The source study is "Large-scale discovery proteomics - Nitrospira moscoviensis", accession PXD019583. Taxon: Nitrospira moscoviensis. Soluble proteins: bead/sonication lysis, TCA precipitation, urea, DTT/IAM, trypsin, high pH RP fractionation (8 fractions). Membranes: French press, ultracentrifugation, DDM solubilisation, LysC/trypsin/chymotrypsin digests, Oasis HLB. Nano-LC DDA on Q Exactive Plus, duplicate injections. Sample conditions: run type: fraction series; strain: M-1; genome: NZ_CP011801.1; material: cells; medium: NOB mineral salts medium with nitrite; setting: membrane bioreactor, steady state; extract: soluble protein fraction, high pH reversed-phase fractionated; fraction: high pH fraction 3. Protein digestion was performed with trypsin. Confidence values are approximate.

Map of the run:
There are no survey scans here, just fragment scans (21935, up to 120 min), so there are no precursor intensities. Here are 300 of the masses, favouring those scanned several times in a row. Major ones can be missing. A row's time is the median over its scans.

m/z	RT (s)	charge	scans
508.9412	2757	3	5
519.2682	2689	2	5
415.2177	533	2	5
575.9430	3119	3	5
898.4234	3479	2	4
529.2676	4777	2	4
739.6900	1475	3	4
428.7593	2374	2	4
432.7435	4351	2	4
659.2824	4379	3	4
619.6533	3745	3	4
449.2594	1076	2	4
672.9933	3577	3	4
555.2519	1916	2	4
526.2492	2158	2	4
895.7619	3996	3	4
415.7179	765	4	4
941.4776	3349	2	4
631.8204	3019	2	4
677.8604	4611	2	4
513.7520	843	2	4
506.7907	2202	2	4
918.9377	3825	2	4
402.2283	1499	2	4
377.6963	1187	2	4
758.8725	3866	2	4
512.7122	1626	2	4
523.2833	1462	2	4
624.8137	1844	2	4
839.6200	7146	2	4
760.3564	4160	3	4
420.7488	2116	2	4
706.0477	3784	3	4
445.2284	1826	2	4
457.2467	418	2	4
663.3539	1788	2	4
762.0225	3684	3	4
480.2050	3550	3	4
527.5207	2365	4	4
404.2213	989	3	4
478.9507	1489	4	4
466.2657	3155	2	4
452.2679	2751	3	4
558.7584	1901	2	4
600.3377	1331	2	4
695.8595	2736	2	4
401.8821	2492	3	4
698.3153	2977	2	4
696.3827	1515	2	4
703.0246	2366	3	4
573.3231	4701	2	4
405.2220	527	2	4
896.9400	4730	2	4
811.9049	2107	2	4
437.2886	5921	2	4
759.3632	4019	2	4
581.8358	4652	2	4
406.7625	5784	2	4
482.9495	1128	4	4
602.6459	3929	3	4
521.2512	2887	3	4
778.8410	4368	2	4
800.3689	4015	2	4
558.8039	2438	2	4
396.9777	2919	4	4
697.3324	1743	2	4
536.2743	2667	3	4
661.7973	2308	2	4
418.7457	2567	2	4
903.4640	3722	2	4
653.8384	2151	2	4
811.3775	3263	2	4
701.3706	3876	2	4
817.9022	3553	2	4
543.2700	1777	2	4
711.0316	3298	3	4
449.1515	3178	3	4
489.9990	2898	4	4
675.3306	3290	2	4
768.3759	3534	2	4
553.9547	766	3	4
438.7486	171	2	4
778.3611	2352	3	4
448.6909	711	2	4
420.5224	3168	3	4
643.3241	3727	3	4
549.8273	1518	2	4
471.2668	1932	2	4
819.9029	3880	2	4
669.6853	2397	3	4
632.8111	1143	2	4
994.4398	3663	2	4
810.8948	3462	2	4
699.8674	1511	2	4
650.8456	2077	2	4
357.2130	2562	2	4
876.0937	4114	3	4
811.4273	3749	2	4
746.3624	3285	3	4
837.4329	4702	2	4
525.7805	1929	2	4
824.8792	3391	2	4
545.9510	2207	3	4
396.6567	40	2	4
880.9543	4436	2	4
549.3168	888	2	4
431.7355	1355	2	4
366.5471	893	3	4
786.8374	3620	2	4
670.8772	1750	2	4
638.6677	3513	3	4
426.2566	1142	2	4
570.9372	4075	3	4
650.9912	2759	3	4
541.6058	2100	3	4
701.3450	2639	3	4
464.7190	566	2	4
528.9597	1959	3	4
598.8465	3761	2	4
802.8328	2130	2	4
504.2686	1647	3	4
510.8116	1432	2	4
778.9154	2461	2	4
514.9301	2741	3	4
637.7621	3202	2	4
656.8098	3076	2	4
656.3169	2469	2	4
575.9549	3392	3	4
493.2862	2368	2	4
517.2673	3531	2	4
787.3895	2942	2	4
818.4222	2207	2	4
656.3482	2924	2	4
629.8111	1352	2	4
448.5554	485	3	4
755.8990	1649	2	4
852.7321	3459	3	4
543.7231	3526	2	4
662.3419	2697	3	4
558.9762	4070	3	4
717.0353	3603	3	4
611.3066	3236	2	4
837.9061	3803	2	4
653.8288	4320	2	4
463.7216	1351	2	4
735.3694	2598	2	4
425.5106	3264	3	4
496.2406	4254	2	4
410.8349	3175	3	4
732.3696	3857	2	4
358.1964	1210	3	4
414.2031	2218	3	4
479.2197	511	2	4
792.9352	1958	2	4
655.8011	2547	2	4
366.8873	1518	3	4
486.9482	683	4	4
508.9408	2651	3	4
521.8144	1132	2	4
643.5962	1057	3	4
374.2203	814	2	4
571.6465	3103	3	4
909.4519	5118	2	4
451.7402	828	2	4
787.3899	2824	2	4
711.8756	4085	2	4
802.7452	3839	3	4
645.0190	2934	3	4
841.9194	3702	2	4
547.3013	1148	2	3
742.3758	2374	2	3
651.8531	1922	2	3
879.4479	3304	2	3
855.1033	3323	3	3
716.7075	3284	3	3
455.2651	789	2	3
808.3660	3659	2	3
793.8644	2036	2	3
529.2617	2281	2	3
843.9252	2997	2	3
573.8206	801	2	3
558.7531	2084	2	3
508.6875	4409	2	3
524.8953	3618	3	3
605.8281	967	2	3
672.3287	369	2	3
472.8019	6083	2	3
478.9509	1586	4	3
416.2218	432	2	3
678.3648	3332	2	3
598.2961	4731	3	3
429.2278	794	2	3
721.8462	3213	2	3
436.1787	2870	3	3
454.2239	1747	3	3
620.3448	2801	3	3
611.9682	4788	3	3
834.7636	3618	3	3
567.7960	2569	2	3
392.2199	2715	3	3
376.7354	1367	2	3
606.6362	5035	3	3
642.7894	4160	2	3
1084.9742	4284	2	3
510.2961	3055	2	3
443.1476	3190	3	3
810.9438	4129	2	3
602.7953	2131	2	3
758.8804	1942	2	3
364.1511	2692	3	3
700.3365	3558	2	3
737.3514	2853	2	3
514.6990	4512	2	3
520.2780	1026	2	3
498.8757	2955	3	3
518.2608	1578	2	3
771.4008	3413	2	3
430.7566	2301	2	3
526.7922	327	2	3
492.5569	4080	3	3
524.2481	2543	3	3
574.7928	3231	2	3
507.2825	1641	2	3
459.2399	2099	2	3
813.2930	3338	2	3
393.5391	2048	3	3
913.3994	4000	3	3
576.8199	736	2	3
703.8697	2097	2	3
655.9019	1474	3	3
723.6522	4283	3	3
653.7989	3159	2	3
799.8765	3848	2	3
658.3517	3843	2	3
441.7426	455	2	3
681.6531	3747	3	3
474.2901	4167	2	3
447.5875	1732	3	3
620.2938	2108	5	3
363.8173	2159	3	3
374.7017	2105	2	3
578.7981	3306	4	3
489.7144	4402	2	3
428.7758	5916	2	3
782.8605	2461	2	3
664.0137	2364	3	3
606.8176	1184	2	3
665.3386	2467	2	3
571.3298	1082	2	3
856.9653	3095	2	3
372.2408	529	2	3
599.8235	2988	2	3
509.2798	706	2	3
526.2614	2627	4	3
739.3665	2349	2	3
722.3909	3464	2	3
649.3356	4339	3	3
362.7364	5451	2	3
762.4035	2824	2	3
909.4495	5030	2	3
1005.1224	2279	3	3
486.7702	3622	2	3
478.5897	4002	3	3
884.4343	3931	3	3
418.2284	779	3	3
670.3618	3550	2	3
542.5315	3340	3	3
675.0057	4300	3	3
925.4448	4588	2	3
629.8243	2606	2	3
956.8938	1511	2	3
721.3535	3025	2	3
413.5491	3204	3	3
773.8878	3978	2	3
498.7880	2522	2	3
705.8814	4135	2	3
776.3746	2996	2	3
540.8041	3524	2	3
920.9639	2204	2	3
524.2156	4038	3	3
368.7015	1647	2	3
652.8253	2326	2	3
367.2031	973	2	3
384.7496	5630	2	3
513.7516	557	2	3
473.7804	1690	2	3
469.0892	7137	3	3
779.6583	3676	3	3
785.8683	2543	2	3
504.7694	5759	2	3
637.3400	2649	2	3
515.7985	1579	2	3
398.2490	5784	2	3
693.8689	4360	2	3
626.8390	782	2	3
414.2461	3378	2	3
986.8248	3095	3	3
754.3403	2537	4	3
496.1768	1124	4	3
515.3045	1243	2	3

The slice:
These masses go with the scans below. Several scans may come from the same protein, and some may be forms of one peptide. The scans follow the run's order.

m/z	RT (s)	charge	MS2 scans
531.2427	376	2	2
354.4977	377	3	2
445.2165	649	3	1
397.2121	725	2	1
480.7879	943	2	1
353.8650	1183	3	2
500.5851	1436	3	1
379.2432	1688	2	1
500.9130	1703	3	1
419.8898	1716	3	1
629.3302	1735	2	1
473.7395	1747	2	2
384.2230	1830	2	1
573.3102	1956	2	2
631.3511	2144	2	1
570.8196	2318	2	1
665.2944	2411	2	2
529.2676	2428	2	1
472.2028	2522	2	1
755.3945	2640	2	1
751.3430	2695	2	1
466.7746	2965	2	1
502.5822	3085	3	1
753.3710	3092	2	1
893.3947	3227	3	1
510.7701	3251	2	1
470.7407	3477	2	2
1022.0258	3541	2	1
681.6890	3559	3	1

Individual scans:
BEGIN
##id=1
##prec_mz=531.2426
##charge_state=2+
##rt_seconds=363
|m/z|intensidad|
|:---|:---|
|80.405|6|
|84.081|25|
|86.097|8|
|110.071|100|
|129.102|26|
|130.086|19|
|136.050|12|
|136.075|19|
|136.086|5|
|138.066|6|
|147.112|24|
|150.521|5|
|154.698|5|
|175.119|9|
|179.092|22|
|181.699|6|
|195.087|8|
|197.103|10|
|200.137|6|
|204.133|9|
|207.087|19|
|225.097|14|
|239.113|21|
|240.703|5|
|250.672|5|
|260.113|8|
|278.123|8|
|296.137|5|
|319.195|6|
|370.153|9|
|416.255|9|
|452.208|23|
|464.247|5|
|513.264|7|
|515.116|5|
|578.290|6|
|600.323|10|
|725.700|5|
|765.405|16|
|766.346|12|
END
Proposed peptide: ASHGMGGPGYK - secure
Labelled peaks: {"147.112": "y1", "464.247": "y4", "578.290": "y6", "766.346": "y8", "452.208": "y9^2", "296.137": "b3", "129.102": "y1-18", "130.086": "y1-17", "278.123": "b3-18", "195.087": "HG internal", "197.103": "SH-28 internal", "207.087": "SH-18 internal", "225.097": "SH internal", "84.081": "K-17 immonium", "110.071": "H immonium", "136.075": "Y immonium"}

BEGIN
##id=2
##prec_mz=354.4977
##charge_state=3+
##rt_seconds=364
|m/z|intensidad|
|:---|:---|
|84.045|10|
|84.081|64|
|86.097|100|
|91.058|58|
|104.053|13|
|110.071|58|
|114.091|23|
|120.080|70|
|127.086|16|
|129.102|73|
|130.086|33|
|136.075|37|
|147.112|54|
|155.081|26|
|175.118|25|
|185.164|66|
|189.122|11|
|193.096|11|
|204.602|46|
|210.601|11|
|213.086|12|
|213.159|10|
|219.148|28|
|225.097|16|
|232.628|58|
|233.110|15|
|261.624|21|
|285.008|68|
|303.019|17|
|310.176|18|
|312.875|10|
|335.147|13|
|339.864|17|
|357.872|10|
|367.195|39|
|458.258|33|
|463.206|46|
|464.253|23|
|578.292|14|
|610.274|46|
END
The same neutral mass as scan 1, at another charge and at about the same time. Shared peaks include that scan's y1, y4 and y6.
Proposed peptide: ASHGMGGPGYK - secure
Labelled peaks: {"147.112": "y1", "310.176": "y2", "367.195": "y3", "464.253": "y4", "232.628": "y4^2", "578.292": "y6", "129.102": "y1-18", "130.086": "y1-17", "335.147": "b4-18", "84.081": "K-17 immonium", "104.053": "M immonium", "110.071": "H immonium", "136.075": "Y immonium"}

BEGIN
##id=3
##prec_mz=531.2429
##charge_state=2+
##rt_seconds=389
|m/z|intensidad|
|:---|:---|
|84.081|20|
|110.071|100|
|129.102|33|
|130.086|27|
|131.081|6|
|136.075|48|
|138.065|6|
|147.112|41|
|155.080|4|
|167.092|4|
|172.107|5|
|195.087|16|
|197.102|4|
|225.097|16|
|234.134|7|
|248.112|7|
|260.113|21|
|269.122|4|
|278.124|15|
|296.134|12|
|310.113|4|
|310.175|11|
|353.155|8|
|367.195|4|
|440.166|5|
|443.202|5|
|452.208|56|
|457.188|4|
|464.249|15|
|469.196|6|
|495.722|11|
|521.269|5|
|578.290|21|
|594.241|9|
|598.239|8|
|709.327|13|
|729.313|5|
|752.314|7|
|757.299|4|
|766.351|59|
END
The same neutral mass as scan 2, in a different charge state and at about the same time. Shared peaks include scan 2's y1, y2, y3, y4 and y6.
Proposed peptide: ASHGMGGPGYK - secure
Labelled peaks: {"147.112": "y1", "310.175": "y2", "367.195": "y3", "464.249": "y4", "521.269": "y5", "578.290": "y6", "709.327": "y7", "766.351": "y8", "452.208": "y9^2", "495.722": "y10^2", "296.134": "b3", "353.155": "b4", "598.239": "b7", "752.314": "b9", "129.102": "y1-18", "130.086": "y1-17", "278.124": "b3-18", "131.081": "a2", "155.080": "GP internal", "167.092": "HG-28 internal", "195.087": "HG internal", "197.102": "SH-28 internal", "225.097": "SH internal", "269.122": "GGPG internal", "84.081": "K-17 immonium", "110.071": "H immonium", "136.075": "Y immonium"}

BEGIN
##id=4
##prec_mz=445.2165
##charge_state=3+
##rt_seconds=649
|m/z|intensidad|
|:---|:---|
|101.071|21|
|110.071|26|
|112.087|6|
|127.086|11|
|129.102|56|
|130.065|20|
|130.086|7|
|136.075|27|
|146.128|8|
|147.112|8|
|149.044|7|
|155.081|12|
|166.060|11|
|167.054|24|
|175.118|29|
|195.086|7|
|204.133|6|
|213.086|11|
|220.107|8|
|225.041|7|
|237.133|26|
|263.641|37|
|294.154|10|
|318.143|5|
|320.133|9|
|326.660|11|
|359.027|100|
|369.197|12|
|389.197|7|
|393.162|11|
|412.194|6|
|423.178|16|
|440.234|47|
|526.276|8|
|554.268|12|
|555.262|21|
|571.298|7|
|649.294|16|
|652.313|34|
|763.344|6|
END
Proposed peptide: VHGPYQPDAGHR - secure
Labelled peaks: {"175.118": "y1", "369.197": "y3", "440.234": "y4", "555.262": "y5", "652.313": "y6", "326.660": "y6^2", "412.194": "y11^3", "237.133": "b2", "294.154": "b3", "554.268": "b5", "318.143": "y6-17^2", "763.344": "y7-17", "526.276": "a5", "101.071": "Q immonium", "110.071": "H immonium", "112.087": "R-17 immonium", "136.075": "Y immonium"}

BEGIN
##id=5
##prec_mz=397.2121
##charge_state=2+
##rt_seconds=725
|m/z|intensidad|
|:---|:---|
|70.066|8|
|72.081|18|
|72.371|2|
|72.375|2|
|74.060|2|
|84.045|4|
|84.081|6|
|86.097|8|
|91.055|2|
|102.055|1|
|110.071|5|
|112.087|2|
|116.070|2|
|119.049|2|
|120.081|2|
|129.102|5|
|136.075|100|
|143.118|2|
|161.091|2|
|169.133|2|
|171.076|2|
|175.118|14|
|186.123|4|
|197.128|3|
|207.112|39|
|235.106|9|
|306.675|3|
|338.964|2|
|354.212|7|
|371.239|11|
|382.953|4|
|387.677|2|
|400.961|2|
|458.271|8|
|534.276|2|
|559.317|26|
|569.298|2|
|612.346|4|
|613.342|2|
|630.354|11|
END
Proposed peptide: YATSPVR - secure
Labelled peaks: {"175.118": "y1", "371.239": "y3", "458.271": "y4", "559.317": "y5", "630.354": "y6", "235.106": "b2", "354.212": "y3-17", "612.346": "y6-18", "306.675": "y6-18^2", "207.112": "a2", "169.133": "PV-28 internal", "197.128": "PV internal", "70.066": "P immonium", "72.081": "V immonium", "74.060": "T immonium", "112.087": "R-17 immonium", "136.075": "Y immonium"}

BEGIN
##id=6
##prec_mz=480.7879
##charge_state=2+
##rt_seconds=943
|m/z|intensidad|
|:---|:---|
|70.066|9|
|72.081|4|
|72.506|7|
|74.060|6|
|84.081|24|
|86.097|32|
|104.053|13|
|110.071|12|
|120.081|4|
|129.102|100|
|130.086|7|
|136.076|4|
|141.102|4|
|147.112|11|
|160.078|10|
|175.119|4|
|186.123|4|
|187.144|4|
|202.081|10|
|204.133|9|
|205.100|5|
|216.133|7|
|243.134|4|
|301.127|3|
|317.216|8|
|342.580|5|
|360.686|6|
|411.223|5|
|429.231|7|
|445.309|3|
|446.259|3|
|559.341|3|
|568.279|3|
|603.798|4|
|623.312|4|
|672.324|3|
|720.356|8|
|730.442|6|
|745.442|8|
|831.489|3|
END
Proposed peptide: SKSVIEIGK - secure
Labelled peaks: {"147.112": "y1", "204.133": "y2", "317.216": "y3", "446.259": "y4", "559.341": "y5", "745.442": "y7", "216.133": "b2", "129.102": "y1-18", "130.086": "y1-17", "186.123": "y2-18", "429.231": "y4-17", "72.081": "V immonium", "84.081": "K-17 immonium", "86.097": "L/I immonium"}

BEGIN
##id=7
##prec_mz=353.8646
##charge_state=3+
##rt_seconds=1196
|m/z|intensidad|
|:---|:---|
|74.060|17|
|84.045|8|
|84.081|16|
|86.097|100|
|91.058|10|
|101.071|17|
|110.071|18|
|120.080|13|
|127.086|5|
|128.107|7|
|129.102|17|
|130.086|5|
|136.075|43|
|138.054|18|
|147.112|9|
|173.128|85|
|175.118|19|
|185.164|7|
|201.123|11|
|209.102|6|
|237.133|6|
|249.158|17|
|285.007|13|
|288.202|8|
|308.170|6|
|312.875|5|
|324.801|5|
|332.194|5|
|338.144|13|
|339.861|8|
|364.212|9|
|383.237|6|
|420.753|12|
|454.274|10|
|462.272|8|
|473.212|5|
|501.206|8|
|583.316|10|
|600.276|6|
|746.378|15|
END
Proposed peptide: TVIYEAHVK - secure
Labelled peaks: {"147.112": "y1", "74.060": "y1^2", "383.237": "y3", "454.274": "y4", "583.316": "y5", "746.378": "y6", "201.123": "b2", "129.102": "y1-18", "130.086": "y1-17", "173.128": "a2", "209.102": "AH internal", "237.133": "HV internal", "308.170": "AHV internal", "338.144": "EAH internal", "501.206": "YEAH internal", "84.045": "E-18 immonium", "84.081": "K-17 immonium", "86.097": "L/I immonium", "110.071": "H immonium", "136.075": "Y immonium"}

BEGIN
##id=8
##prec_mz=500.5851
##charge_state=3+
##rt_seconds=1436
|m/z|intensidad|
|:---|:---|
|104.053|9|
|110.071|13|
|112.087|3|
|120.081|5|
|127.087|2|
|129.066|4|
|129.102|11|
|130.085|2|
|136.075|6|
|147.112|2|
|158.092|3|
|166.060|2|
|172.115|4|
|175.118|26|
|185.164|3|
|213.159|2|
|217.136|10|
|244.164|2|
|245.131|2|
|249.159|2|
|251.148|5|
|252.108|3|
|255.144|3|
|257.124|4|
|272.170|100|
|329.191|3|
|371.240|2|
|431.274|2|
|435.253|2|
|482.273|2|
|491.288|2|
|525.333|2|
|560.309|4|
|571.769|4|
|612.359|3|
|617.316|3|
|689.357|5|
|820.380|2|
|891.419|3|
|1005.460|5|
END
Proposed peptide: MLLHNAMEEQKR - secure
Labelled peaks: {"175.118": "y1", "431.274": "y3", "560.309": "y4", "689.357": "y5", "820.380": "y6", "891.419": "y7", "1005.460": "y8", "571.769": "y9^2", "245.131": "b2", "158.092": "y1-17", "217.136": "a2", "104.053": "M immonium", "110.071": "H immonium", "112.087": "R-17 immonium"}

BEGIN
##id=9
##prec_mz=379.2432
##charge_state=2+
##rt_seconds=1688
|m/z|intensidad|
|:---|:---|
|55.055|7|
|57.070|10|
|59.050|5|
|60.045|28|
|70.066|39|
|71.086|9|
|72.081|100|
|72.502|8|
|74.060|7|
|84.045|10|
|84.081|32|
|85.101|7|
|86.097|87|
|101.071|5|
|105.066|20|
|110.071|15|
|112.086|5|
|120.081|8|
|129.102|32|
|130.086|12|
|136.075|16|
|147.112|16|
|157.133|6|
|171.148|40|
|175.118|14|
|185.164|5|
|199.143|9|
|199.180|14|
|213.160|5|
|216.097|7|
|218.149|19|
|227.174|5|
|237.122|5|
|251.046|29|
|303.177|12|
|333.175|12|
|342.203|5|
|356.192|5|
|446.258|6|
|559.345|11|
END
Proposed peptide: VVLLDAK - secure
Labelled peaks: {"147.112": "y1", "218.149": "y2", "333.175": "y3", "446.258": "y4", "559.345": "y5", "199.143": "b2", "129.102": "y1-18", "130.086": "y1-17", "171.148": "a2", "185.164": "VL-28 internal", "199.180": "LL-28 internal", "213.160": "VL internal", "227.174": "LL internal", "342.203": "LLD internal", "72.081": "V immonium", "84.081": "K-17 immonium", "86.097": "L/I immonium"}

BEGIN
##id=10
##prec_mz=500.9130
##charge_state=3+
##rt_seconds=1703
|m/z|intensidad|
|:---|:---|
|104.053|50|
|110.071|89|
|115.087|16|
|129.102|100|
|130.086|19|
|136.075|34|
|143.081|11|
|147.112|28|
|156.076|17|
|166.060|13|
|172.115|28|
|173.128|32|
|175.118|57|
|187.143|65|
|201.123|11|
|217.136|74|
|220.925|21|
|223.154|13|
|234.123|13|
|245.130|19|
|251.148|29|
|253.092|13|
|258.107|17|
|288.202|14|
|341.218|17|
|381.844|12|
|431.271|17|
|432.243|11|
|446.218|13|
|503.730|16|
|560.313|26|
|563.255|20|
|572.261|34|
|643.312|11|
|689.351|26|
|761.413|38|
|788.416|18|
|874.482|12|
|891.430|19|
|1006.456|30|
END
Compared with scan 8, the neutral mass is about 0.98 Da heavier. Recurring here: that scan's b2, y1, y3, y4, y5 and y7. Shifted by that mass, divided by the ion's charge: that scan's y8 to 1006.456, y9^2 to 572.261.
Proposed peptide: MLLHN[Deamidated]AMEEQKR - secure
Labelled peaks: {"175.118": "y1", "431.271": "y3", "560.313": "y4", "689.351": "y5", "891.430": "y7", "446.218": "y7^2", "1006.456": "y8", "503.730": "y8^2", "572.261": "y9^2", "381.844": "y9^3", "245.130": "b2", "563.255": "y9-18^2", "217.136": "a2", "223.154": "LH-28 internal", "251.148": "LH internal", "253.092": "HN[Deamidated] internal", "258.107": "EQ internal", "104.053": "M immonium", "110.071": "H immonium"}

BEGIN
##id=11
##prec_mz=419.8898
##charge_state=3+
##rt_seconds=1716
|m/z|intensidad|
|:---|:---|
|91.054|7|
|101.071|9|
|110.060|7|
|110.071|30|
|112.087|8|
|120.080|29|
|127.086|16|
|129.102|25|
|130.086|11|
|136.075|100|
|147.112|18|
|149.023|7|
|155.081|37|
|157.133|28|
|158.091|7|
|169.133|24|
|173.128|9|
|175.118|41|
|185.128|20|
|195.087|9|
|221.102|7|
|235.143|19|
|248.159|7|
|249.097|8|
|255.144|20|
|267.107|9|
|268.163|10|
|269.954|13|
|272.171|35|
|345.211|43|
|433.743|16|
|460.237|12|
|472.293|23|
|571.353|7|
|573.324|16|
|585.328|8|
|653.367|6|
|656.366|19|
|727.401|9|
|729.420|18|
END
Proposed peptide: YVEHGTVSIPR - secure
Labelled peaks: {"175.118": "y1", "272.171": "y2", "571.353": "y5", "729.420": "y7", "433.743": "y8^2", "158.091": "y1-17", "255.144": "y2-17", "235.143": "a2", "195.087": "HG internal", "249.097": "EH-18 internal", "267.107": "EH internal", "110.071": "H immonium", "112.087": "R-17 immonium", "136.075": "Y immonium"}

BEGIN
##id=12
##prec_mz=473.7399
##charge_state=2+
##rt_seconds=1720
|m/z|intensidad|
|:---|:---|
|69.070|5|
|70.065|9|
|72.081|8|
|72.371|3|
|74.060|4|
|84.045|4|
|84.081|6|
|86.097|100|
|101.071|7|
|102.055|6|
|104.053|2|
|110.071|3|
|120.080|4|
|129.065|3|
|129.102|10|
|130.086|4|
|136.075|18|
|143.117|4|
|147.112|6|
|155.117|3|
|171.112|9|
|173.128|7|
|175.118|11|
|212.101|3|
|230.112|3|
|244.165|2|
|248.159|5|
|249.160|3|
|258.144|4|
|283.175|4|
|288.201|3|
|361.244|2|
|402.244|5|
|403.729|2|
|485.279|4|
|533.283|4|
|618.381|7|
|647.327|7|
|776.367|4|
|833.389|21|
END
Proposed peptide: IGENMNIR - secure
Labelled peaks: {"175.118": "y1", "288.201": "y2", "402.244": "y3", "533.283": "y4", "647.327": "y5", "776.367": "y6", "833.389": "y7", "171.112": "b2", "143.117": "a2", "84.045": "E-18 immonium", "86.097": "L/I immonium", "102.055": "E immonium", "104.053": "M immonium"}

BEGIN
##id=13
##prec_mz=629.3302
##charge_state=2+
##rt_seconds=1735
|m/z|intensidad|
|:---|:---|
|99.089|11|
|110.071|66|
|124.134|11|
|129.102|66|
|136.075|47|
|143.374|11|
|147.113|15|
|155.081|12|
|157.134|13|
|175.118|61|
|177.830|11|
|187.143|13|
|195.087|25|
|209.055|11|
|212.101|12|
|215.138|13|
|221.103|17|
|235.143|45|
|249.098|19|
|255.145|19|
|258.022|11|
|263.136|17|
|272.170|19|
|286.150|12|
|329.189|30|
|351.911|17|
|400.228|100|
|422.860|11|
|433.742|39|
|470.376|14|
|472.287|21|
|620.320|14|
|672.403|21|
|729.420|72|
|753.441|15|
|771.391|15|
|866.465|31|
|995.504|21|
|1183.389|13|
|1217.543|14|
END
Same neutral mass as scan 11, in a different charge state and at about the same time. The peaks in common include scan 11's y1, y2, y7 and y8^2.
Proposed peptide: YVEHGTVSIPR - secure
Labelled peaks: {"175.118": "y1", "272.170": "y2", "472.287": "y4", "672.403": "y6", "729.420": "y7", "433.742": "y8^2", "263.136": "b2", "255.145": "y2-17", "235.143": "a2", "620.320": "precursor-18^2", "195.087": "HG internal", "110.071": "H immonium", "136.075": "Y immonium"}

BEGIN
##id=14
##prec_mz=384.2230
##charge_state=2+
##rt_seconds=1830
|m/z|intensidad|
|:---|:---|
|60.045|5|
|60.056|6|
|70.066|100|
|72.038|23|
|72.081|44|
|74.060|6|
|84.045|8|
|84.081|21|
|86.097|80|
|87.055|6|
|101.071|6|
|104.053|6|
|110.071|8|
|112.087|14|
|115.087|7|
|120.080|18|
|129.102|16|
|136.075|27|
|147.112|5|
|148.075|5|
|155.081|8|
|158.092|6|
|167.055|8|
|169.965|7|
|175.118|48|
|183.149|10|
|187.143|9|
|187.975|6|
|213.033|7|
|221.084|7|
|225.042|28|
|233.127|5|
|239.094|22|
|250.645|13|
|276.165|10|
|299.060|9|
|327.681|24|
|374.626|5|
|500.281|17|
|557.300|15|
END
Proposed peptide: LPGPLDR - secure
Labelled peaks: {"175.118": "y1", "500.281": "y4", "250.645": "y4^2", "557.300": "y5", "327.681": "y6^2", "158.092": "y1-17", "183.149": "a2", "155.081": "PG internal", "70.066": "P immonium", "86.097": "L/I immonium", "112.087": "R-17 immonium"}

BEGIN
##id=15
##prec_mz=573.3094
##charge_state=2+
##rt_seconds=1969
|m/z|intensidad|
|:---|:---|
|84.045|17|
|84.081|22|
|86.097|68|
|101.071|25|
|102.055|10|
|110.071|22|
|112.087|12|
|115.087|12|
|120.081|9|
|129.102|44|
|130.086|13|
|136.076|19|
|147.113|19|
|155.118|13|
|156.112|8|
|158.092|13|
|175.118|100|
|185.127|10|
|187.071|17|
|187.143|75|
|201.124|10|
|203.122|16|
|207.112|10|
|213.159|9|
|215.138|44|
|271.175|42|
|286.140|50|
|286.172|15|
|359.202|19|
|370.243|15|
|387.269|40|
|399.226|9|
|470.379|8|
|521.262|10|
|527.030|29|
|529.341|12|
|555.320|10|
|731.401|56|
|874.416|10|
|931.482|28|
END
Proposed peptide: TLAEPLSTGTR - secure
Labelled peaks: {"175.118": "y1", "521.262": "y5", "731.401": "y7", "931.482": "y9", "215.138": "b2", "286.172": "b3", "158.092": "y1-17", "187.143": "a2", "185.127": "LA internal", "201.124": "LS internal", "84.045": "E-18 immonium", "86.097": "L/I immonium", "102.055": "E immonium", "112.087": "R-17 immonium"}

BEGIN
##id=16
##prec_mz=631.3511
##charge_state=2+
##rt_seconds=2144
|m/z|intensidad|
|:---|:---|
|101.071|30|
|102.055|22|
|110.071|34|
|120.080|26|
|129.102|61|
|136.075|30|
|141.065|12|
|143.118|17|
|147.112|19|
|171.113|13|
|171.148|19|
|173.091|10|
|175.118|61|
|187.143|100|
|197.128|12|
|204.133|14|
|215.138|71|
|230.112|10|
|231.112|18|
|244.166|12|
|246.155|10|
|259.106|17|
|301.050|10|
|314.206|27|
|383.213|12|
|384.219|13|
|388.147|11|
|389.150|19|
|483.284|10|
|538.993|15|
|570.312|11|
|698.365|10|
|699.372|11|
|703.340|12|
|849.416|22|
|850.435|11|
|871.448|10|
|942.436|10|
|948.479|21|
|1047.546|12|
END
Proposed peptide: TIVVTATDTGVGK - probable
Labelled peaks: {"147.112": "y1", "204.133": "y2", "215.138": "b2", "314.206": "b3", "129.102": "y1-18", "197.128": "b2-18", "187.143": "a2"}

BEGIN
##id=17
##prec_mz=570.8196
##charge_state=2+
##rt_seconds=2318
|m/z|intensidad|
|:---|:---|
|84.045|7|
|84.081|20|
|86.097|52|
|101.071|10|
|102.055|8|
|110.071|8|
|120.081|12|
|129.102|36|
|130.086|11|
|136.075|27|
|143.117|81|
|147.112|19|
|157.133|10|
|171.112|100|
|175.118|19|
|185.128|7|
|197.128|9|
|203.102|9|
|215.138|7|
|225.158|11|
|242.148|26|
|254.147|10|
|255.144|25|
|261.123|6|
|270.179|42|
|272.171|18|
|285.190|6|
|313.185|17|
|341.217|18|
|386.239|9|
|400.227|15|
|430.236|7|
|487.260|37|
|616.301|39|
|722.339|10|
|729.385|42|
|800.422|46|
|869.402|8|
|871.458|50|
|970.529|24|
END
Proposed peptide: AVVAALESGAPR - secure
Labelled peaks: {"175.118": "y1", "272.171": "y2", "400.227": "y4", "487.260": "y5", "616.301": "y6", "729.385": "y7", "800.422": "y8", "871.458": "y9", "970.529": "y10", "171.112": "b2", "270.179": "b3", "341.217": "b4", "255.144": "y2-17", "143.117": "a2", "157.133": "AL-28 internal", "185.128": "AL internal", "242.148": "VAA internal", "84.045": "E-18 immonium", "86.097": "L/I immonium", "102.055": "E immonium"}

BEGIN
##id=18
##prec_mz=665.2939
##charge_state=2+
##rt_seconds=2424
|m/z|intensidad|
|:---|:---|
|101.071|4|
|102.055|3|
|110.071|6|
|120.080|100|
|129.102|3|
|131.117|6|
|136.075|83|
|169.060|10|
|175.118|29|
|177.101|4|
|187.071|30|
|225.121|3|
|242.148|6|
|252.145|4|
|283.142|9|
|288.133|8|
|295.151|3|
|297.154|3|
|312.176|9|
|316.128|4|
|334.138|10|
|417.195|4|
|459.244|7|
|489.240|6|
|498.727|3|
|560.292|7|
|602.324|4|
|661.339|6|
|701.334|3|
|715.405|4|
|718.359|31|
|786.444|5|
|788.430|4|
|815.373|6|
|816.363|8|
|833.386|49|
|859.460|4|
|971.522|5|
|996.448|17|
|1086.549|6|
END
Proposed peptide: EGFYN[Deamidated]GTTFHR - secure
Labelled peaks: {"175.118": "y1", "312.176": "y2", "459.244": "y3", "560.292": "y4", "661.339": "y5", "718.359": "y6", "833.386": "y7", "417.195": "y7^2", "996.448": "y8", "498.727": "y8^2", "187.071": "b2", "334.138": "b3", "295.151": "y2-17", "701.334": "y6-17", "815.373": "y7-18", "816.363": "y7-17", "169.060": "b2-18", "316.128": "b3-18", "102.055": "a1", "110.071": "H immonium", "120.080": "F immonium", "136.075": "Y immonium"}

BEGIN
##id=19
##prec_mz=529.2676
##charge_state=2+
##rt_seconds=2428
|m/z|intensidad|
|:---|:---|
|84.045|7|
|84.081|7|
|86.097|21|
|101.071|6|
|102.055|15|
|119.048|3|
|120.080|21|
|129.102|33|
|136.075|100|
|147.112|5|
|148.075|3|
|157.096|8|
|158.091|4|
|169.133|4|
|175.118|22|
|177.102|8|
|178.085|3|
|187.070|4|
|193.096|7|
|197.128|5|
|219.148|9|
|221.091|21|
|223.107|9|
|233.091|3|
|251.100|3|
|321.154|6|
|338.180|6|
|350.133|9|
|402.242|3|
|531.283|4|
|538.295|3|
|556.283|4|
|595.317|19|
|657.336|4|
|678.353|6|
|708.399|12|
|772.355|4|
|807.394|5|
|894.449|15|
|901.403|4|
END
Proposed peptide: YGELGTVYR - secure
Labelled peaks: {"175.118": "y1", "338.180": "y2", "538.295": "y4", "595.317": "y5", "708.399": "y6", "221.091": "b2", "350.133": "b3", "158.091": "y1-17", "321.154": "y2-17", "193.096": "a2", "187.070": "GE internal", "84.045": "E-18 immonium", "86.097": "L/I immonium", "102.055": "E immonium", "136.075": "Y immonium"}
Probably mixed in: GVEDTAFYR, charge 2, m/z 529.25; its peaks: b2 157.096, y4 556.283, y5 657.336, y6 772.355, y7 901.403

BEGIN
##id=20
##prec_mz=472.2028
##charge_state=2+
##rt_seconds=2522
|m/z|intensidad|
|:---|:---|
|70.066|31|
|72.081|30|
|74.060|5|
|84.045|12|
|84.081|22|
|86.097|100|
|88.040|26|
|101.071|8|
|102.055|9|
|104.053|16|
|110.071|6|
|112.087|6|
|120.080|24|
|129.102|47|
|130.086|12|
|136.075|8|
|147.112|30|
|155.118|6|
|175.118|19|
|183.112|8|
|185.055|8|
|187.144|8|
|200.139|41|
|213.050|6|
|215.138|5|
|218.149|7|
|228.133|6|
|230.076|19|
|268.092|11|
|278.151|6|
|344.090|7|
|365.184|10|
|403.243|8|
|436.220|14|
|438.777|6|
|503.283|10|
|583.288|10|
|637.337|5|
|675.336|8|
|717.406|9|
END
Proposed peptide: DNMFASMK - secure
Labelled peaks: {"147.112": "y1", "278.151": "y2", "365.184": "y3", "436.220": "y4", "583.288": "y5", "230.076": "b2", "129.102": "y1-18", "130.086": "y1-17", "213.050": "b2-17", "344.090": "b3-17", "88.040": "a1", "84.081": "K-17 immonium", "104.053": "M immonium", "120.080": "F immonium"}

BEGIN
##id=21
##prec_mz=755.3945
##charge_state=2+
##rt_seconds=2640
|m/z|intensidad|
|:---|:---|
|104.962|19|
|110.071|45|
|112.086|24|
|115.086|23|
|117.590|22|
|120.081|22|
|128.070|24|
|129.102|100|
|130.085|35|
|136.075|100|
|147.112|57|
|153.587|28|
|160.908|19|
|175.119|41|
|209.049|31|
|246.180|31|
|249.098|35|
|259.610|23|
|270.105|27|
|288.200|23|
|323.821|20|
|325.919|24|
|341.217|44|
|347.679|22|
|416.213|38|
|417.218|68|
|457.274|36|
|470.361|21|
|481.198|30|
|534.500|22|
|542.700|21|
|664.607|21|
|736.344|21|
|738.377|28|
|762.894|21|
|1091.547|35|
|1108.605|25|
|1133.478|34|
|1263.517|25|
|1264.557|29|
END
Proposed peptide: unidentified

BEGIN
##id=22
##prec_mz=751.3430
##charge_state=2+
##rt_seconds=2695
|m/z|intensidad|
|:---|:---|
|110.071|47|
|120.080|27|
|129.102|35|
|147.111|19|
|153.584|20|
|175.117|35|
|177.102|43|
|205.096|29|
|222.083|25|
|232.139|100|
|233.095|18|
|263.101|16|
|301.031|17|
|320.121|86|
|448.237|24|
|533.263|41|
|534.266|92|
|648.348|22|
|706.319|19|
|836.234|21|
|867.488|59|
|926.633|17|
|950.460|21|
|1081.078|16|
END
Proposed peptide: GFDMTSGSATVTAEK - probable
Labelled peaks: {"147.111": "y1", "448.237": "y4", "648.348": "y6", "950.460": "y10", "205.096": "b2", "320.121": "b3", "129.102": "y1-18", "177.102": "a2", "120.080": "F immonium"}

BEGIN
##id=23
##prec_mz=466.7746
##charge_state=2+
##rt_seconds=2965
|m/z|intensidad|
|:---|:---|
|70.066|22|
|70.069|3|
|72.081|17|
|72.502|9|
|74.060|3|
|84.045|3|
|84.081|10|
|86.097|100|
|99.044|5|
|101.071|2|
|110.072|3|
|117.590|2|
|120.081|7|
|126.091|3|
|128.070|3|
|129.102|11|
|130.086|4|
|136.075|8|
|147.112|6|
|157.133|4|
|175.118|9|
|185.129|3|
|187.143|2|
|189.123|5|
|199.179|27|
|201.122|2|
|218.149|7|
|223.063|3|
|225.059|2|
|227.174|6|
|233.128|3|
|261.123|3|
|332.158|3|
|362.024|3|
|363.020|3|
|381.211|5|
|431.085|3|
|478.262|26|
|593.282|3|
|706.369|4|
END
Proposed peptide: LLIDPYAK - secure
Labelled peaks: {"147.112": "y1", "218.149": "y2", "381.211": "y3", "478.262": "y4", "593.282": "y5", "706.369": "y6", "227.174": "b2", "129.102": "y1-18", "130.086": "y1-17", "201.122": "y2-17", "199.179": "a2", "233.128": "PY-28 internal", "261.123": "PY internal", "332.158": "PYA internal", "70.066": "P immonium", "84.081": "K-17 immonium", "86.097": "L/I immonium", "136.075": "Y immonium"}

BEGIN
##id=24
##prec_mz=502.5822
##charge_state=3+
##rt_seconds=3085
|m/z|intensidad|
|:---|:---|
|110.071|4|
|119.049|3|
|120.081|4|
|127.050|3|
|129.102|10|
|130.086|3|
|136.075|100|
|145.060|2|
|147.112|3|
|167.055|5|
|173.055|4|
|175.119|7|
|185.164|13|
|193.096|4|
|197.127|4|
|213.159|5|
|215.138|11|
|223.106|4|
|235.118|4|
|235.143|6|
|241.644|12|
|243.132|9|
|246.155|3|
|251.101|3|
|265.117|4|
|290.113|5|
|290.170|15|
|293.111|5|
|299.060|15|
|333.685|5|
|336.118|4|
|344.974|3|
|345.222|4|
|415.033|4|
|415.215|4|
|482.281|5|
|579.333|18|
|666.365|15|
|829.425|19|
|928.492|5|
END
Proposed peptide: DGYELVYSPHVAR - secure
Labelled peaks: {"175.119": "y1", "246.155": "y2", "345.222": "y3", "482.281": "y4", "241.644": "y4^2", "579.333": "y5", "290.170": "y5^2", "666.365": "y6", "333.685": "y6^2", "829.425": "y7", "415.215": "y7^2", "928.492": "y8", "173.055": "b2", "336.118": "b3", "145.060": "a2", "185.164": "LV-28 internal", "213.159": "LV internal", "215.138": "EL-28 internal", "223.106": "YS-28 internal", "235.118": "PH internal", "243.132": "EL internal", "251.101": "YS internal", "265.117": "YE-28 internal", "293.111": "YE internal", "110.071": "H immonium", "136.075": "Y immonium"}

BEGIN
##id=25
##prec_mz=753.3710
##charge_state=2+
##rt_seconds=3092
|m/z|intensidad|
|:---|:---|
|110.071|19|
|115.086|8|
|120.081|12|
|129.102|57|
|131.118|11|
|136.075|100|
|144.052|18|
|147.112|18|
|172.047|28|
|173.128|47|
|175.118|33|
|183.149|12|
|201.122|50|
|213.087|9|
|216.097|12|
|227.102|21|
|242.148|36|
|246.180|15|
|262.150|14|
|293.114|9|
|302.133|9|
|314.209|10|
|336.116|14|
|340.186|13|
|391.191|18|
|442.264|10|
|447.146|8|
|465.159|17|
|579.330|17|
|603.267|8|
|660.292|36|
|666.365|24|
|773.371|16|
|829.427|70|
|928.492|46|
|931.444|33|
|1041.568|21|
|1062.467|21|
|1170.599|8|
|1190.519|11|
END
Same neutral mass as scan 24, in a different charge state and at about the same time. The peaks in common include that scan's b3, y1, y5, y6, y7 and y8.
Proposed peptide: DGYELVYSPHVAR - secure
Labelled peaks: {"175.118": "y1", "579.330": "y5", "666.365": "y6", "829.427": "y7", "928.492": "y8", "1041.568": "y9", "336.116": "b3", "465.159": "b4", "447.146": "b4-18", "110.071": "H immonium", "136.075": "Y immonium"}
Probably mixed in: TVIQMGTIGPDESR, charge 2, m/z 752.37; its peaks: b2 201.122, y2 262.150, y3 391.191, b4 442.264, y5 603.267, y6 660.292, y7 773.371, y9 931.444

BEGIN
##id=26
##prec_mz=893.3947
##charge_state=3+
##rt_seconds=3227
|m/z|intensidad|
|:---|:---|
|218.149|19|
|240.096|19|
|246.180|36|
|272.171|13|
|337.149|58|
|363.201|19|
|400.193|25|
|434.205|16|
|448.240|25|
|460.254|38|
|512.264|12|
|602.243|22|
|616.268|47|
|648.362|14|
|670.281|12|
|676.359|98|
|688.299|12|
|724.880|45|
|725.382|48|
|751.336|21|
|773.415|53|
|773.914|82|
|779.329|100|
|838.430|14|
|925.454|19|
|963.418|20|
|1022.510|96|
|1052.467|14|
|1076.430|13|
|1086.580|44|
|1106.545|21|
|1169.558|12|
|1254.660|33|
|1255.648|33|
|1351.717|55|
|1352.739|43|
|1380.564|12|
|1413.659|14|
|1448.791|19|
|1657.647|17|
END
Proposed peptide: RAGDSEYPSSSQDEFPSYEQTVAK - probable
Labelled peaks: {"218.149": "y2", "838.430": "y7", "925.454": "y8", "1022.510": "y9", "1413.659": "y12", "400.193": "b4", "616.268": "b6", "779.329": "b7", "963.418": "b9", "1380.564": "b13", "751.336": "a7", "602.243": "PSSSQD internal"}

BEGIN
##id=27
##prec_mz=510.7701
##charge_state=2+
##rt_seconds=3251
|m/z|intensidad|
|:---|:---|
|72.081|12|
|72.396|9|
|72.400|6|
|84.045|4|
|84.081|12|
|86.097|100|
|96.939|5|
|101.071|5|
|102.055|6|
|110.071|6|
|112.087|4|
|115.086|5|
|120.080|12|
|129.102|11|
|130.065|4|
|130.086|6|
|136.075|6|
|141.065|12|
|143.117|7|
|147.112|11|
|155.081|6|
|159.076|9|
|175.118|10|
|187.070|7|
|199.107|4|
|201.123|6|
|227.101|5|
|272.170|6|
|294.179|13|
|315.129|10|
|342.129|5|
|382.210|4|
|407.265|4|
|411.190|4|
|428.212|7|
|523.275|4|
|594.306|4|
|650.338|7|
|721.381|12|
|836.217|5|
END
Proposed peptide: ADIANEIFK - secure
Labelled peaks: {"147.112": "y1", "294.179": "y2", "407.265": "y3", "650.338": "y5", "721.381": "y6", "187.070": "b2", "129.102": "y1-18", "130.086": "y1-17", "159.076": "a2", "315.129": "ANE internal", "428.212": "IANE internal", "84.045": "E-18 immonium", "84.081": "K-17 immonium", "86.097": "L/I immonium", "102.055": "E immonium", "120.080": "F immonium"}

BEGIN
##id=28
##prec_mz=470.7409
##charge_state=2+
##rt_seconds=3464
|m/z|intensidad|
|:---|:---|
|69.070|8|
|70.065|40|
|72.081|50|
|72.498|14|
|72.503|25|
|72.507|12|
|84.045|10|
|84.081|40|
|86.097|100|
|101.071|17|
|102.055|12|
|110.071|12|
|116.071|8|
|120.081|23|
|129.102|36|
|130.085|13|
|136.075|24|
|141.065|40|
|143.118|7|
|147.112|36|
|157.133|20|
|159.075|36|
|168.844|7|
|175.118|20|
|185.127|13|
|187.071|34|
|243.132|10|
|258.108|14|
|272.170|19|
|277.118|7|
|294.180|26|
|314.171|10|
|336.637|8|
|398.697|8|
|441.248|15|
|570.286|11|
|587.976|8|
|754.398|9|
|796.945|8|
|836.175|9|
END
Proposed peptide: ADAIEFFK - secure
Labelled peaks: {"147.112": "y1", "294.180": "y2", "441.248": "y3", "570.286": "y4", "187.071": "b2", "258.108": "b3", "129.102": "y1-18", "130.085": "y1-17", "159.075": "a2", "314.171": "AIE internal", "84.045": "E-18 immonium", "84.081": "K-17 immonium", "86.097": "L/I immonium", "102.055": "E immonium", "120.081": "F immonium"}

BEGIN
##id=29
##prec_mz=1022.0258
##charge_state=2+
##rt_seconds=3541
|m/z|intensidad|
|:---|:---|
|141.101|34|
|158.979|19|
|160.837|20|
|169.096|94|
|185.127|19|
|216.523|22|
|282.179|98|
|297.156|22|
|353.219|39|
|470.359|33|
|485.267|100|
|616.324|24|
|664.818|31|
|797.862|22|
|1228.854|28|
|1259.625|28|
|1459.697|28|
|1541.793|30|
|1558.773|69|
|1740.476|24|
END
Proposed peptide: GKETSLKDGDEVSIVPAIAGG - uncertain
Labelled peaks: {"485.267": "y6", "616.324": "b6", "1259.625": "b12", "1558.773": "b15", "169.096": "b2-17", "297.156": "b3-18", "664.818": "b13-18^2", "1541.793": "b15-17", "185.127": "AI internal", "282.179": "PAI internal", "353.219": "PAIA internal"}

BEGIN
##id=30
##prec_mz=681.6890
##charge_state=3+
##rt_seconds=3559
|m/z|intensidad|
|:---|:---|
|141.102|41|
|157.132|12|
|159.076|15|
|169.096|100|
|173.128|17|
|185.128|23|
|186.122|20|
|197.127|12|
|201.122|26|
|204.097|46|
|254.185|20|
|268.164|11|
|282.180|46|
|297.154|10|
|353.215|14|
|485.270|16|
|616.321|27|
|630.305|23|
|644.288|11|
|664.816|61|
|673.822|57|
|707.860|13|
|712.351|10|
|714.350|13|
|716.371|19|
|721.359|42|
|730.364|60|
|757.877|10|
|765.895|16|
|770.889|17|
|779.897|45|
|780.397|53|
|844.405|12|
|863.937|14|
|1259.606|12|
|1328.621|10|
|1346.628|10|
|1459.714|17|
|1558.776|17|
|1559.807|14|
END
Proposed peptide: GKETSLKDGDEVSIVPAIAGG - probable
Labelled peaks: {"204.097": "y3", "485.270": "y6", "186.122": "b2", "616.321": "b6", "1259.606": "b12", "630.305": "b12^2", "1346.628": "b13", "673.822": "b13^2", "1459.714": "b14", "730.364": "b14^2", "1558.776": "b15", "779.897": "b15^2", "863.937": "b17^2", "169.096": "b2-17", "297.154": "b3-18", "1328.621": "b13-18", "664.816": "b13-18^2", "721.359": "b14-18^2", "770.889": "b15-18^2", "157.132": "AI-28 internal", "173.128": "SL-28 internal", "185.128": "AI internal", "197.127": "VP internal", "201.122": "SL internal", "268.164": "VPA internal", "282.180": "PAI internal", "353.215": "PAIA internal", "780.397": "b15^2 M+1"}

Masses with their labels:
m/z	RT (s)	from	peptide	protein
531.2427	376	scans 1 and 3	ASHGMGGPGYK	ppiB
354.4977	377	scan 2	ASHGMGGPGYK	ppiB
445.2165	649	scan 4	VHGPYQPDAGHR	glgX
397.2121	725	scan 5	YATSPVR	glgX
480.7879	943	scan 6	SKSVIEIGK	pheA
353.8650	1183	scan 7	TVIYEAHVK	glgX
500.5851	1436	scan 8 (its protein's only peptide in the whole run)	MLLHNAMEEQKR	Uncharacterized protein (A0A0K2GJ68) (rests on one peptide)
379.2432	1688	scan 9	VVLLDAK	MPN domain-containing protein (A0A0K2GC03)
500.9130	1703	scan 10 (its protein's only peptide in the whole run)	MLLHN[Deamidated]AMEEQKR	Uncharacterized protein (A0A0K2GJ68) (rests on one peptide)
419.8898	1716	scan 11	YVEHGTVSIPR	Rhodanese domain-containing protein (A0A0K2GA36)
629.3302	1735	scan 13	YVEHGTVSIPR	Rhodanese domain-containing protein (A0A0K2GA36)
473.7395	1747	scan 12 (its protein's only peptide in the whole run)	IGENMNIR	tsf (rests on one peptide)
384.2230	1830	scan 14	LPGPLDR	Putative P-loop guanosine triphosphatase, CobW-like (A0A0K2GFW2)
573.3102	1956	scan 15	TLAEPLSTGTR	MPN domain-containing protein (A0A0K2GC03)
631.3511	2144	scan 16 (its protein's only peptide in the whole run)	TIVVTATDTGVGK	bioD (rests on one peptide)
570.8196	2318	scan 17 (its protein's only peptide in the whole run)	AVVAALESGAPR	ybgC (rests on one peptide)
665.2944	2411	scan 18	EGFYN[Deamidated]GTTFHR	ppiB
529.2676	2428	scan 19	YGELGTVYR	thrS
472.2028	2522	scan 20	DNMFASMK	thrS
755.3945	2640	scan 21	unlabelled	-
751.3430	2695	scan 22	GFDMTSGSATVTAEK	Rhodanese domain-containing protein (A0A0K2GA36)
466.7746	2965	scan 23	LLIDPYAK	glgX
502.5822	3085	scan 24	DGYELVYSPHVAR	thrS
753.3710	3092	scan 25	DGYELVYSPHVAR	thrS
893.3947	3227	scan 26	RAGDSEYPSSSQDEFPSYEQTVAK	rpoN
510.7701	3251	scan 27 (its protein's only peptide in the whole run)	ADIANEIFK	ihfA (rests on one peptide)
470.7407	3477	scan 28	ADAIEFFK	thrS
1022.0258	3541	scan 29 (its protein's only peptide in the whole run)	GKETSLKDGDEVSIVPAIAGG (uncertain)	Molybdopterin synthase sulfur carrier subunit (A0A0K2GCY2), if the peptide is right (rests on one peptide)
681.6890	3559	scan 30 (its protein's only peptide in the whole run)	GKETSLKDGDEVSIVPAIAGG	Molybdopterin synthase sulfur carrier subunit (A0A0K2GCY2) (rests on one peptide)

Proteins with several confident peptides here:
- Scans 1, 2, 3 and 18: 2 peptides of Peptidyl-prolyl cis-trans isomerase (ppiB, A0A0K2GAE0). These scans cover residues 46-56 and 76-86 of its 169 residues.
- Scans 4, 5, 7 and 23: 4 peptides of Glycogen operon protein GlgX-like protein (glgX, A0A0K2GH55). These scans cover residues 81-92, 98-105, 165-173 and 247-253 of its 715 residues.
- Scans 9 and 15: 2 peptides of MPN domain-containing protein (NITMOv2_2056, A0A0K2GC03). These scans cover residues 99-109 and 134-140 of its 237 residues.
- Scans 11, 13 and 22: 2 peptides of Rhodanese domain-containing protein (NITMOv2_1005, A0A0K2GA36). These scans cover residues 476-486 and 659-673 of its 933 residues.
- Scans 19, 20, 24, 25 and 28: 4 peptides of Threonine--tRNA ligase (thrS, A0A0K2G831). These scans cover residues 141-148, 287-299, 314-321 and 355-363 of its 643 residues.